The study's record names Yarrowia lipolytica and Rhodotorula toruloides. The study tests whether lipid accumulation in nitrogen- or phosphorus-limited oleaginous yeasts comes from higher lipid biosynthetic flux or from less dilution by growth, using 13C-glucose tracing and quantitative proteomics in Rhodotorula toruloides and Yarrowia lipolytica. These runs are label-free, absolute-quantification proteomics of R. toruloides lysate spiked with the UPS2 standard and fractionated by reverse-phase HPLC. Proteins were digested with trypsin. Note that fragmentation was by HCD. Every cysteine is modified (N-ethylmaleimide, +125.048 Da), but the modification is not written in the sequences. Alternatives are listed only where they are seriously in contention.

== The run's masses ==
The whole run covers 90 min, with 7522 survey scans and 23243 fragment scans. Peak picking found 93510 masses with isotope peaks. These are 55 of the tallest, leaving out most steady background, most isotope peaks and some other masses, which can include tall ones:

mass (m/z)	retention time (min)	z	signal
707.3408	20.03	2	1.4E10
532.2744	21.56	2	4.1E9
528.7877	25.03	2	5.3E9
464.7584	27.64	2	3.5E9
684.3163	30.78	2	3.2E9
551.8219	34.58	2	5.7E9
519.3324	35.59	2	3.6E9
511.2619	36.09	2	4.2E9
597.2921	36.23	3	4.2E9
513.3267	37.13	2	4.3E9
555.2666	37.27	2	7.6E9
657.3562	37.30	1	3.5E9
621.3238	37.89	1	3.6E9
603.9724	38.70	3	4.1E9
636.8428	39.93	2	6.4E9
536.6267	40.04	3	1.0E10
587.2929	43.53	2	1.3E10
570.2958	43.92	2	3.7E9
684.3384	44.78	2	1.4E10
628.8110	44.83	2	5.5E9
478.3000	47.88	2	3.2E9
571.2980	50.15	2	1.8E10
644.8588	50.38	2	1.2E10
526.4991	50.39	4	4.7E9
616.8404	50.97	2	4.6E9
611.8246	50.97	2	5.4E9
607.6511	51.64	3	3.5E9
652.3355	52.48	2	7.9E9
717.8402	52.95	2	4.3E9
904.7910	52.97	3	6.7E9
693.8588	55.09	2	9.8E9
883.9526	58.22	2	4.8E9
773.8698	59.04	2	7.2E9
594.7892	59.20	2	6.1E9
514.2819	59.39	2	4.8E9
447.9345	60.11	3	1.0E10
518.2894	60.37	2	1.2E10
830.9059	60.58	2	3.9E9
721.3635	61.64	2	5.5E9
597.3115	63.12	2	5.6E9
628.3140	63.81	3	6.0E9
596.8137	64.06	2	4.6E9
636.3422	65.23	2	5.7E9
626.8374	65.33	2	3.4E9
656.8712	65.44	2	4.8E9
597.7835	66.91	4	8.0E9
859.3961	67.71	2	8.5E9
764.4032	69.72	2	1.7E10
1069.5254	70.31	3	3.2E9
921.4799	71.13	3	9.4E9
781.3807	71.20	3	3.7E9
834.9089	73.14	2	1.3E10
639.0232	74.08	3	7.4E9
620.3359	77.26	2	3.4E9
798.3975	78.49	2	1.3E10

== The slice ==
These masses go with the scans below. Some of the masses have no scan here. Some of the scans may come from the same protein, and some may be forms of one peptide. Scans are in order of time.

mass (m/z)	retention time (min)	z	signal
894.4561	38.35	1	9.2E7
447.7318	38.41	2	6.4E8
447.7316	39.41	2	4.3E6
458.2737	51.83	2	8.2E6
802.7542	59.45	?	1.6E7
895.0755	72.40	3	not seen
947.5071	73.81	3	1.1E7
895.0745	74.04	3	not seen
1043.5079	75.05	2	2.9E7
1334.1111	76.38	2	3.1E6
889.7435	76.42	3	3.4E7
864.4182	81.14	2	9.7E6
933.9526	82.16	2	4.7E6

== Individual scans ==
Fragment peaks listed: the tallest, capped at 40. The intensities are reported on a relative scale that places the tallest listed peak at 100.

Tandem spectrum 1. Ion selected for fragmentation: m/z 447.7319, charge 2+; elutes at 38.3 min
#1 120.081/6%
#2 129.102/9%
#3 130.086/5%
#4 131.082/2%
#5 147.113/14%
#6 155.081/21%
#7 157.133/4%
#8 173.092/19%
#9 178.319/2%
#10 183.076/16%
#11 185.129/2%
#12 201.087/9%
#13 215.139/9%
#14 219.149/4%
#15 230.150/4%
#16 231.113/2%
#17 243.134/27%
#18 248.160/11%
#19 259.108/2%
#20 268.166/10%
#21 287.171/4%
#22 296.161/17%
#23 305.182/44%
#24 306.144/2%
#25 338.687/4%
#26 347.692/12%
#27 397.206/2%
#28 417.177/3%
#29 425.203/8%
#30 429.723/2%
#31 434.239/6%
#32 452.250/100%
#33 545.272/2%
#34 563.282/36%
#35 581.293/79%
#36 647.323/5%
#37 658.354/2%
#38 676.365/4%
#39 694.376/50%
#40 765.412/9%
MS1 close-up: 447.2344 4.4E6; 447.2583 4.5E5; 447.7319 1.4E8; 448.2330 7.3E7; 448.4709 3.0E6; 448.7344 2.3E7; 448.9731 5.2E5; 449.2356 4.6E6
Peak identities:
mz,ion
120.08,immonium F
129.10,y1-H2O
130.09,y1-NH3
147.11,y1
157.13,internal-AL-CO
173.09,a2
183.08,b2-H2O
185.13,internal-AL
201.09,b2
215.14,internal-LE-CO
230.15,y2-H2O
243.13,internal-LE
248.16,y2
287.17,y3-H2O
296.16,b3-H2O
305.18,y3
306.14,internal-FGT
338.69,y6-H2O++
347.69,y6++
425.20,b4-H2O
434.24,y4-H2O
452.25,y4
563.28,y5-H2O
581.29,y5
676.37,y6-H2O
694.38,y6
765.41,y7
Candidate sequences:
1. EALEFGTK	near certain, 99%
Protein: Succinate--CoA ligase [ADP-forming] subunit alpha, mitochondrial (Rt10032_c07g3128, A0A511KFG5)

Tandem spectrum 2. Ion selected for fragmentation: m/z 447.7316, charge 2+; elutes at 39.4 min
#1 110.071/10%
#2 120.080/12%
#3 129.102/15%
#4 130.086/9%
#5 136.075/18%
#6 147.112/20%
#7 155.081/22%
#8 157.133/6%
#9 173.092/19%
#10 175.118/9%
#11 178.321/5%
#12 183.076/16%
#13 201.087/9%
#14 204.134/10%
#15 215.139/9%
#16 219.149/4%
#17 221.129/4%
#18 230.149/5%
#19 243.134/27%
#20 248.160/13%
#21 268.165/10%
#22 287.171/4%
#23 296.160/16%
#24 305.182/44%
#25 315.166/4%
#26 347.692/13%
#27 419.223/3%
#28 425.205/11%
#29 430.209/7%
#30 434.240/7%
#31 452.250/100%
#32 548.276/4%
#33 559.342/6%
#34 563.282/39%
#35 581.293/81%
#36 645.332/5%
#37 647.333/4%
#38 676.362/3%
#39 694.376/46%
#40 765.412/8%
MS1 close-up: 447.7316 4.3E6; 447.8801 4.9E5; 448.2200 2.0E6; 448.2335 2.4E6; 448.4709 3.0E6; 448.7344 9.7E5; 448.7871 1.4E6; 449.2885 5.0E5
The same precursor as scan 1. Recurring here: that scan's y1, y2, y3, y4, y5, y6, y6++ and y7.
Peak identities:
mz,ion
120.08,immonium F
129.10,y1-H2O
130.09,y1-NH3
147.11,y1
173.09,a2
183.08,b2-H2O
201.09,b2
215.14,internal-LE-CO
230.15,y2-H2O
243.13,internal-LE
248.16,y2
287.17,y3-H2O
296.16,b3-H2O
305.18,y3
347.69,y6++
425.21,b4-H2O
434.24,y4-H2O
452.25,y4
563.28,y5-H2O
581.29,y5
676.36,y6-H2O
694.38,y6
765.41,y7
Candidate sequences:
1. EALEFGTK	near certain, 99%
Protein: Succinate--CoA ligase [ADP-forming] subunit alpha, mitochondrial (Rt10032_c07g3128, A0A511KFG5)

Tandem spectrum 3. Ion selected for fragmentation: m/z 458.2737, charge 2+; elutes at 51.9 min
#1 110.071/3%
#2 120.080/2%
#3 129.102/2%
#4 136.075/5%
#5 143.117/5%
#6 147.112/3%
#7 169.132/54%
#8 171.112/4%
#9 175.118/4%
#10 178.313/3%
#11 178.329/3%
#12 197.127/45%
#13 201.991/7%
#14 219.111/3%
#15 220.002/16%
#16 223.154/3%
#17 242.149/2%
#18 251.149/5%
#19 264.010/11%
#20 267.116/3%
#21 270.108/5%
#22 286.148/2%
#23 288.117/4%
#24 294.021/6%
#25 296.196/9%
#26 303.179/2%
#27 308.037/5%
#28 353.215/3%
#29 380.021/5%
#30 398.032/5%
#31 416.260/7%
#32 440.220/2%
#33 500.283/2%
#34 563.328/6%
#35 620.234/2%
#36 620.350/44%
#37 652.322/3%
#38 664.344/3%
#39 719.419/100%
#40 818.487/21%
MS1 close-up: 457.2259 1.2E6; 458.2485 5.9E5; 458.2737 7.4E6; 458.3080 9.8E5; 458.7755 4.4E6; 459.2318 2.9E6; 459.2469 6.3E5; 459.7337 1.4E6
Peak identities:
mz,ion
120.08,immonium F
169.13,a2
175.12,y1
197.13,b2
242.15,internal-IAG
286.15,y3-NH3
296.20,b3
303.18,y3
353.22,b4
416.26,y4
500.28,b5
563.33,y5
620.35,y6
719.42,y7
818.49,y8
Candidate sequences:
1. PVVGFIAGR	near certain, 99%
Protein: Succinate--CoA ligase [ADP-forming] subunit alpha, mitochondrial (Rt10032_c07g3128, A0A511KFG5)

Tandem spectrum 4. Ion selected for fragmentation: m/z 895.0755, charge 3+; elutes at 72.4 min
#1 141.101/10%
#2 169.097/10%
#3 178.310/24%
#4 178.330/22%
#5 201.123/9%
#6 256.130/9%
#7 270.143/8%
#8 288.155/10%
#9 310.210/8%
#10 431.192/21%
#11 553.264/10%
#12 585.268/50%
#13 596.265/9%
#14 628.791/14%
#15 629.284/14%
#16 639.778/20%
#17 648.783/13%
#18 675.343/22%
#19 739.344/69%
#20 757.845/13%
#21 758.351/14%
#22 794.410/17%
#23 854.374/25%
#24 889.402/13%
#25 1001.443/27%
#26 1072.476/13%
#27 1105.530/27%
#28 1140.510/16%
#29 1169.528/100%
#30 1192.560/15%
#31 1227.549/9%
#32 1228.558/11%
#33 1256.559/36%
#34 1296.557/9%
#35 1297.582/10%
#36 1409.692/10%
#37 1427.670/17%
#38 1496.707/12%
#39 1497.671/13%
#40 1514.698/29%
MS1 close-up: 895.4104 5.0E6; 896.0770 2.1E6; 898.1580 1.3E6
Peak identities:
mz,ion
141.10,internal-PA-CO
169.10,internal-PA
201.12,internal-SL
256.13,internal-SPA
270.14,internal-SSL-H2O
288.16,internal-SSL
431.19,internal-PAFD
585.27,y10++
628.79,y11++
648.78,b15-H2O++
675.34,y6-CH4SO
739.34,y6
757.85,b17++
758.35,b17++ M+1
854.37,y7
889.40,prec-NH3+++
1001.44,y8
1072.48,y9
1105.53,y10-CH4SO
1140.51,b13
1169.53,y10
1192.56,y11-CH4SO
1227.55,b14
1228.56,b14 M+1
1256.56,y11
1296.56,b15-H2O
1297.58,y26-H2O++
1427.67,b16
1514.70,b17
Candidate sequences:
1. ASGAMGSHGPSSLSSLSPAFDPFM(+15.99)NSK	very likely, 90%
Protein: BY PROTMAP: gi|472584938|gb|EMS22513.1| zinc finger, CCCH-type protein, cps3 [Rhodosporidium toruloides NP11] gi|647400927|emb|CDR46782.1| RHTO0S13e01706g1_1 [Rhodosporidium toruloides] (FGENESH: predicted gene_16.128, A0A0K3CVA6)

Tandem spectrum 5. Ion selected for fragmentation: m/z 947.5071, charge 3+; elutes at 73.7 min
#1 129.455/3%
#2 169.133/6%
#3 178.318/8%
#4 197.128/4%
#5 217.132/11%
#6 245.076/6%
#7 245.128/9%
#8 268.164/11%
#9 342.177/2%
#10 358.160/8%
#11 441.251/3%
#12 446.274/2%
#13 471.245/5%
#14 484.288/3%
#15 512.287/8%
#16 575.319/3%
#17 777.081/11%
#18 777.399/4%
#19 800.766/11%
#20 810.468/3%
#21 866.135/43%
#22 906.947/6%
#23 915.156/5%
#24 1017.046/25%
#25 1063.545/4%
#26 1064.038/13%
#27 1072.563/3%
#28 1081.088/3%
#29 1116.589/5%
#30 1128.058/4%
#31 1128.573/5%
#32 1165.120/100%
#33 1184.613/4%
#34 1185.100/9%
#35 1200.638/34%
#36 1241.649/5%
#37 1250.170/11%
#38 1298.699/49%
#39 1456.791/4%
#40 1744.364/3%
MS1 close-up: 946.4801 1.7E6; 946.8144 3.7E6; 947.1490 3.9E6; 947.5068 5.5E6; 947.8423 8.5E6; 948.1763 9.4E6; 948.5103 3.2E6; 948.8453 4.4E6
Peak identities:
mz,ion
169.13,internal-PV-CO
197.13,internal-PV
217.13,a2
245.08,internal-DE
245.13,b2
268.16,internal-PVA
342.18,b3
441.25,b4
446.27,y4
484.29,a5
512.29,b5
575.32,y5
866.14,y24+++
915.16,y25+++
1017.05,y18++
1072.56,y19-NH3++
1081.09,y19++
1116.59,y20++
1165.12,y21++
1200.64,y22++
1241.65,y23-NH3++
1250.17,y23++
1298.70,y24++
Candidate sequences:
1. PFPVAPAQPLIRPPPYPSQPDEGLTR	very likely, 90%
Protein: FGENESH: predicted gene_12.182 protein (FGENESH: predicted gene_12.182, A0A0K3CSJ5)

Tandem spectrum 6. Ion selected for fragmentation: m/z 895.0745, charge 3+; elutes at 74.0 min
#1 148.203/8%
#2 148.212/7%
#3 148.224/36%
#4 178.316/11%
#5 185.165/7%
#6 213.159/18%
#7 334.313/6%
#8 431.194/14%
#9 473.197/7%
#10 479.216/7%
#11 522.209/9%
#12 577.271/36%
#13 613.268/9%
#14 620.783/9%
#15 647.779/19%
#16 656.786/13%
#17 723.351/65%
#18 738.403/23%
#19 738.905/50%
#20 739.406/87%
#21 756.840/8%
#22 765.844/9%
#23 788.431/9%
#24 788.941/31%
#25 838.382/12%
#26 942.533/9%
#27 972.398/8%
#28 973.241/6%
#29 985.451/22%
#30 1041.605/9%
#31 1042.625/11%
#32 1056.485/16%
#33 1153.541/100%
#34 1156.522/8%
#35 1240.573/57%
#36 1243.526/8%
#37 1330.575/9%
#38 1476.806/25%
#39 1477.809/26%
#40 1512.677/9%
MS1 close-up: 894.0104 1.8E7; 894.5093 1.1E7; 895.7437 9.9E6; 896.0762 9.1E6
Peak identities:
mz,ion
431.19,internal-PAFD
522.21,b12++
577.27,y10++
613.27,b14-H2O++
620.78,y11++
656.79,b15-H2O++
723.35,y6
756.84,b17-H2O++
765.84,b17++
838.38,y7
985.45,y8
1056.49,y9
1153.54,y10
1156.52,b13
1240.57,y11
1243.53,b14
1330.58,b15
1512.68,b17-H2O
Candidate sequences:
1. ASGAM(+15.99)GSHGPSSLSSLSPAFDPFMNSK	very likely, 90%
Protein: BY PROTMAP: gi|472584938|gb|EMS22513.1| zinc finger, CCCH-type protein, cps3 [Rhodosporidium toruloides NP11] gi|647400927|emb|CDR46782.1| RHTO0S13e01706g1_1 [Rhodosporidium toruloides] (FGENESH: predicted gene_16.128, A0A0K3CVA6)

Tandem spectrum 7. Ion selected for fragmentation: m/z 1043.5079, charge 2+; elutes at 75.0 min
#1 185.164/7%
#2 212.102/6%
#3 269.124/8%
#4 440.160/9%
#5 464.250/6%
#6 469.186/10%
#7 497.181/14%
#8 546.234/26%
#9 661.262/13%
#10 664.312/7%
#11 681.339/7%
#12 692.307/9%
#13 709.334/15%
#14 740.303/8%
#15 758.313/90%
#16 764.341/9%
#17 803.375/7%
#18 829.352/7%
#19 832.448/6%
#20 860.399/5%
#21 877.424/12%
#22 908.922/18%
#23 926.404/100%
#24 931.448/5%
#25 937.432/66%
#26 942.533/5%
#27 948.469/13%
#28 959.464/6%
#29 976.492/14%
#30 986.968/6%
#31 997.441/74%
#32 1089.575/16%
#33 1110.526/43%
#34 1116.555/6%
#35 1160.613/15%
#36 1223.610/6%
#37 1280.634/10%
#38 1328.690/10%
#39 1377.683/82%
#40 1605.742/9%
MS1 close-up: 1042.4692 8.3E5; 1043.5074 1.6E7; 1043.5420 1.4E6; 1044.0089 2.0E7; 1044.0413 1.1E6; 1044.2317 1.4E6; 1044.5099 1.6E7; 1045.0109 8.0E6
Peak identities:
mz,ion
185.16,a2
212.10,internal-PN
269.12,internal-GPN
440.16,internal-PNC
464.25,b5-NH3
497.18,internal-GPNC
546.23,y5
661.26,y6
681.34,a6
692.31,b6-NH3
709.33,b6
758.31,y7
803.38,y15++
829.35,y8
860.40,y16++
908.92,y17++
926.40,y9
937.43,y18++
959.46,b9-NH3
976.49,b9
986.97,y19++
997.44,y10
1089.58,b10
1110.53,y11
1160.61,b11
1223.61,y12
1280.63,y13
1377.68,y14
1605.74,y15
Candidate sequences:
1. LVGPNCPGIIAPAPN(+0.98)GGGCK	near certain, 99%
Protein: Succinate--CoA ligase [ADP-forming] subunit alpha, mitochondrial (Rt10032_c07g3128, A0A511KFG5)

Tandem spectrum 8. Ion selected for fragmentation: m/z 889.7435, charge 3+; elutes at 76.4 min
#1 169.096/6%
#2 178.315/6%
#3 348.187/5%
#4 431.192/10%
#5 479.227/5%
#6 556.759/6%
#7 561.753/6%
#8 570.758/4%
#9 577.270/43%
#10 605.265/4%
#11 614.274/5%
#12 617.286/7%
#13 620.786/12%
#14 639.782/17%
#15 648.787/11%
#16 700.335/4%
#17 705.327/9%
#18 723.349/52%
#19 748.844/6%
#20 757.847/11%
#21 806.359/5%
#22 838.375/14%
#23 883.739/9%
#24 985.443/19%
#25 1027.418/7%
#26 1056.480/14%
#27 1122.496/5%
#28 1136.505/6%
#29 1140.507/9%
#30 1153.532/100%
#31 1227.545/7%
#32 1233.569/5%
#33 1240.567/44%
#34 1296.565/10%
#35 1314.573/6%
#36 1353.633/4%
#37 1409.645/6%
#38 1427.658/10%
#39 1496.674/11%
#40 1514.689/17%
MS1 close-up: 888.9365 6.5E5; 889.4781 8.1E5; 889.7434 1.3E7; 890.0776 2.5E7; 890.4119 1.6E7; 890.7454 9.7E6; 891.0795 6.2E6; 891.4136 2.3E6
Compared with scan 6, this peptide measures about 15.99 Da lighter. Shared peaks include scan 6's y6, y7, y8, y9, y10, y10++, y11 and y11++. Moved by the same mass, divided by the ion's charge: scan 6's b13 to 1140.51, b14 to 1227.55, b15 to 1314.57, b17++ to 757.85.
Peak identities:
mz,ion
169.10,internal-PA
348.19,y3
431.19,internal-PAFD
479.23,y4
561.75,b13-H2O++
570.76,b13++
577.27,y10++
605.27,b14-H2O++
614.27,b14++
620.79,y11++
648.79,b15-H2O++
723.35,y6
748.84,b17-H2O++
757.85,b17++
838.38,y7
883.74,prec-H2O+++
985.44,y8
1027.42,b12
1056.48,y9
1122.50,b13-H2O
1136.51,y10-NH3
1140.51,b13
1153.53,y10
1227.55,b14
1240.57,y11
1296.57,b15-H2O
1314.57,b15
1409.65,b16-H2O
1427.66,b16
1496.67,b17-H2O
1514.69,b17
Candidate sequences:
1. ASGAMGSHGPSSLSSLSPAFDPFMNSK	very likely, 90%
Protein: BY PROTMAP: gi|472584938|gb|EMS22513.1| zinc finger, CCCH-type protein, cps3 [Rhodosporidium toruloides NP11] gi|647400927|emb|CDR46782.1| RHTO0S13e01706g1_1 [Rhodosporidium toruloides] (FGENESH: predicted gene_16.128, A0A0K3CVA6)

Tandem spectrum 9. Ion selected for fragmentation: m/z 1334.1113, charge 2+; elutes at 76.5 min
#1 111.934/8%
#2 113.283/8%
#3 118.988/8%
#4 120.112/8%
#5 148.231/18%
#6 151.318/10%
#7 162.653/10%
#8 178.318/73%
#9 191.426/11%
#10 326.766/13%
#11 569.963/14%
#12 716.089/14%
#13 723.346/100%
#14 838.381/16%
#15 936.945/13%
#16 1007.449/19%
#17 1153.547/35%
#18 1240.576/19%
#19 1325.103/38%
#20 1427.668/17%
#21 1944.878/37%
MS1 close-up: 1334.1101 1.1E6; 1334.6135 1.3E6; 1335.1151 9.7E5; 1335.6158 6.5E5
Same neutral mass as scan 8, at another charge and at about the same time. The peaks in common include scan 8's b16, y6, y7, y10 and y11.
Peak identities:
mz,ion
723.35,y6
838.38,y7
1153.55,y10
1240.58,y11
1325.10,prec-H2O++
1427.67,b16
1944.88,b21
Candidate sequences:
1. ASGAMGSHGPSSLSSLSPAFDPFMNSK	toss-up, 60%
Protein: BY PROTMAP: gi|472584938|gb|EMS22513.1| zinc finger, CCCH-type protein, cps3 [Rhodosporidium toruloides NP11] gi|647400927|emb|CDR46782.1| RHTO0S13e01706g1_1 [Rhodosporidium toruloides] (FGENESH: predicted gene_16.128, A0A0K3CVA6), if the peptide is right

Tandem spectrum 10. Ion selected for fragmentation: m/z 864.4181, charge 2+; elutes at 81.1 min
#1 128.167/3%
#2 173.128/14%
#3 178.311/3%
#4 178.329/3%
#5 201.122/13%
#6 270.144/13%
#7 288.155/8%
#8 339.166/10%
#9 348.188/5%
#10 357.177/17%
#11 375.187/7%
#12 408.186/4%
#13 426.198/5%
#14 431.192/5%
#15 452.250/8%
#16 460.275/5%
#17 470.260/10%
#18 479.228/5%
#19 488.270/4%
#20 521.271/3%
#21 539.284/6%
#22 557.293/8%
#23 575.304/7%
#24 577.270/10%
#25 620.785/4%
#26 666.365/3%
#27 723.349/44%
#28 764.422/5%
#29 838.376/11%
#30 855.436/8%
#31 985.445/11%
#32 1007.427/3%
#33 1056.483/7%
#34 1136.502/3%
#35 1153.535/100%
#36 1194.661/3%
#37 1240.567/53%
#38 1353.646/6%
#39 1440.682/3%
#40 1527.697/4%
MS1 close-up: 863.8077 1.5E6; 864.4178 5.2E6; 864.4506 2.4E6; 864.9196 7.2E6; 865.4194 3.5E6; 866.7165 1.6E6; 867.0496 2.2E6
Against scan 8, this peptide measures about 939.39 Da lighter. Shared peaks include scan 8's y6, y7, y8, y9, y10, y10++, y11 and y11++. Moved by the same mass: scan 8's b13 to 201.12 (b2 here), b14 to 288.16 (b3 here), b15 to 375.19 (b4 here), b16 to 488.27 (b5 here), b17 to 575.30 (b6 here).
Peak identities:
mz,ion
173.13,a2
201.12,b2
270.14,b3-H2O
288.16,b3
348.19,y3
357.18,b4-H2O
375.19,b4
431.19,internal-PAFD
460.28,a5
470.26,b5-H2O
479.23,y4
488.27,b5
557.29,b6-H2O
575.30,b6
577.27,y10++
620.79,y11++
723.35,y6
838.38,y7
985.45,y8
1056.48,y9
1136.50,y10-NH3
1153.54,y10
1240.57,y11
1353.65,y12
1440.68,y13
Candidate sequences:
1. SLSSLSPAFDPFMNSK	near certain, 99%
Protein: BY PROTMAP: gi|472584938|gb|EMS22513.1| zinc finger, CCCH-type protein, cps3 [Rhodosporidium toruloides NP11] gi|647400927|emb|CDR46782.1| RHTO0S13e01706g1_1 [Rhodosporidium toruloides] (FGENESH: predicted gene_16.128, A0A0K3CVA6)

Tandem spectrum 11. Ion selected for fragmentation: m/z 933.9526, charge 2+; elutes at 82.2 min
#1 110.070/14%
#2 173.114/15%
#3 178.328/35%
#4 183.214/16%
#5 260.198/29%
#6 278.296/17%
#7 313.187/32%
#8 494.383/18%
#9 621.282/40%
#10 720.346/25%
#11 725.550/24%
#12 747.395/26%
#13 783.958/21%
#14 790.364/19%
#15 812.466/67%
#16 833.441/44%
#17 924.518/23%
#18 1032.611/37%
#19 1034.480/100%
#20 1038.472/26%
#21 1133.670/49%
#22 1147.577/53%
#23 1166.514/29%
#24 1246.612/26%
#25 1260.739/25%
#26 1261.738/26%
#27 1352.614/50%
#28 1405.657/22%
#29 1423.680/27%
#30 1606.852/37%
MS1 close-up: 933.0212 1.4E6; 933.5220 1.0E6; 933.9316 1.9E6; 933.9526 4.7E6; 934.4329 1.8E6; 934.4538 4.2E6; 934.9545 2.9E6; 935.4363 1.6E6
Peak identities:
mz,ion
110.07,immonium H
621.28,b5
720.35,b6
833.44,b7
1034.48,y9
1147.58,y10
1246.61,y11
Candidate sequences:
1. CALAHVLPGQPMSFDR	toss-up, 60%
Protein: BY PROTMAP: gi|472584938|gb|EMS22513.1| zinc finger, CCCH-type protein, cps3 [Rhodosporidium toruloides NP11] gi|647400927|emb|CDR46782.1| RHTO0S13e01706g1_1 [Rhodosporidium toruloides] (FGENESH: predicted gene_16.128, A0A0K3CVA6), if the peptide is right

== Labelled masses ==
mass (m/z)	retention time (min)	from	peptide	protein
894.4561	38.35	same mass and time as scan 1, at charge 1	EALEFGTK	Succinate--CoA ligase [ADP-forming] subunit alpha, mitochondrial (A0A511KFG5)
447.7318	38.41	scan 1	EALEFGTK	Succinate--CoA ligase [ADP-forming] subunit alpha, mitochondrial (A0A511KFG5)
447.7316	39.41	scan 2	EALEFGTK	Succinate--CoA ligase [ADP-forming] subunit alpha, mitochondrial (A0A511KFG5)
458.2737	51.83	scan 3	PVVGFIAGR	Succinate--CoA ligase [ADP-forming] subunit alpha, mitochondrial (A0A511KFG5)
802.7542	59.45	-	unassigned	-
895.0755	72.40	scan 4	ASGAMGSHGPSSLSSLSPAFDPFM(+15.99)NSK	BY PROTMAP: gi|472584938|gb|EMS22513.1| zinc finger, CCCH-type protein, cps3 [Rhodosporidium toruloides NP11] gi|647400927|emb|CDR46782.1| RHTO0S13e01706g1_1 [Rhodosporidium toruloides] (A0A0K3CVA6)
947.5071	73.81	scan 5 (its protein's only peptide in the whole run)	PFPVAPAQPLIRPPPYPSQPDEGLTR	FGENESH: predicted gene_12.182 protein (A0A0K3CSJ5) (rests on one peptide)
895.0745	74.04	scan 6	ASGAM(+15.99)GSHGPSSLSSLSPAFDPFMNSK	BY PROTMAP: gi|472584938|gb|EMS22513.1| zinc finger, CCCH-type protein, cps3 [Rhodosporidium toruloides NP11] gi|647400927|emb|CDR46782.1| RHTO0S13e01706g1_1 [Rhodosporidium toruloides] (A0A0K3CVA6)
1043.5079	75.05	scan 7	LVGPNCPGIIAPAPN(+0.98)GGGCK	Succinate--CoA ligase [ADP-forming] subunit alpha, mitochondrial (A0A511KFG5)
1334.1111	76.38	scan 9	ASGAMGSHGPSSLSSLSPAFDPFMNSK (uncertain)	BY PROTMAP: gi|472584938|gb|EMS22513.1| zinc finger, CCCH-type protein, cps3 [Rhodosporidium toruloides NP11] gi|647400927|emb|CDR46782.1| RHTO0S13e01706g1_1 [Rhodosporidium toruloides] (A0A0K3CVA6), if the peptide is right
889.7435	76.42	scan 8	ASGAMGSHGPSSLSSLSPAFDPFMNSK	BY PROTMAP: gi|472584938|gb|EMS22513.1| zinc finger, CCCH-type protein, cps3 [Rhodosporidium toruloides NP11] gi|647400927|emb|CDR46782.1| RHTO0S13e01706g1_1 [Rhodosporidium toruloides] (A0A0K3CVA6)
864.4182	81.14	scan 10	SLSSLSPAFDPFMNSK	BY PROTMAP: gi|472584938|gb|EMS22513.1| zinc finger, CCCH-type protein, cps3 [Rhodosporidium toruloides NP11] gi|647400927|emb|CDR46782.1| RHTO0S13e01706g1_1 [Rhodosporidium toruloides] (A0A0K3CVA6)
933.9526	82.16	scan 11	CALAHVLPGQPMSFDR (uncertain)	BY PROTMAP: gi|472584938|gb|EMS22513.1| zinc finger, CCCH-type protein, cps3 [Rhodosporidium toruloides NP11] gi|647400927|emb|CDR46782.1| RHTO0S13e01706g1_1 [Rhodosporidium toruloides] (A0A0K3CVA6), if the peptide is right

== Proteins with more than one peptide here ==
- Scans 1, 2, 3 and 7: 3 peptides of Succinate--CoA ligase [ADP-forming] subunit alpha, mitochondrial (Rt10032_c07g3128, A0A511KFG5). These scans cover residues 239-246, 332-351 and 448-456 of its 513 residues.
- Scans 4, 6, 8 and 10: 2 peptides of BY PROTMAP: gi|472584938|gb|EMS22513.1| zinc finger, CCCH-type protein, cps3 [Rhodosporidium toruloides NP11] gi|647400927|emb|CDR46782.1| RHTO0S13e01706g1_1 [Rhodosporidium toruloides] (FGENESH: predicted gene_16.128, A0A0K3CVA6). These scans cover residues 395-421 of its 749 residues. Scans 9 and 11 may belong here too.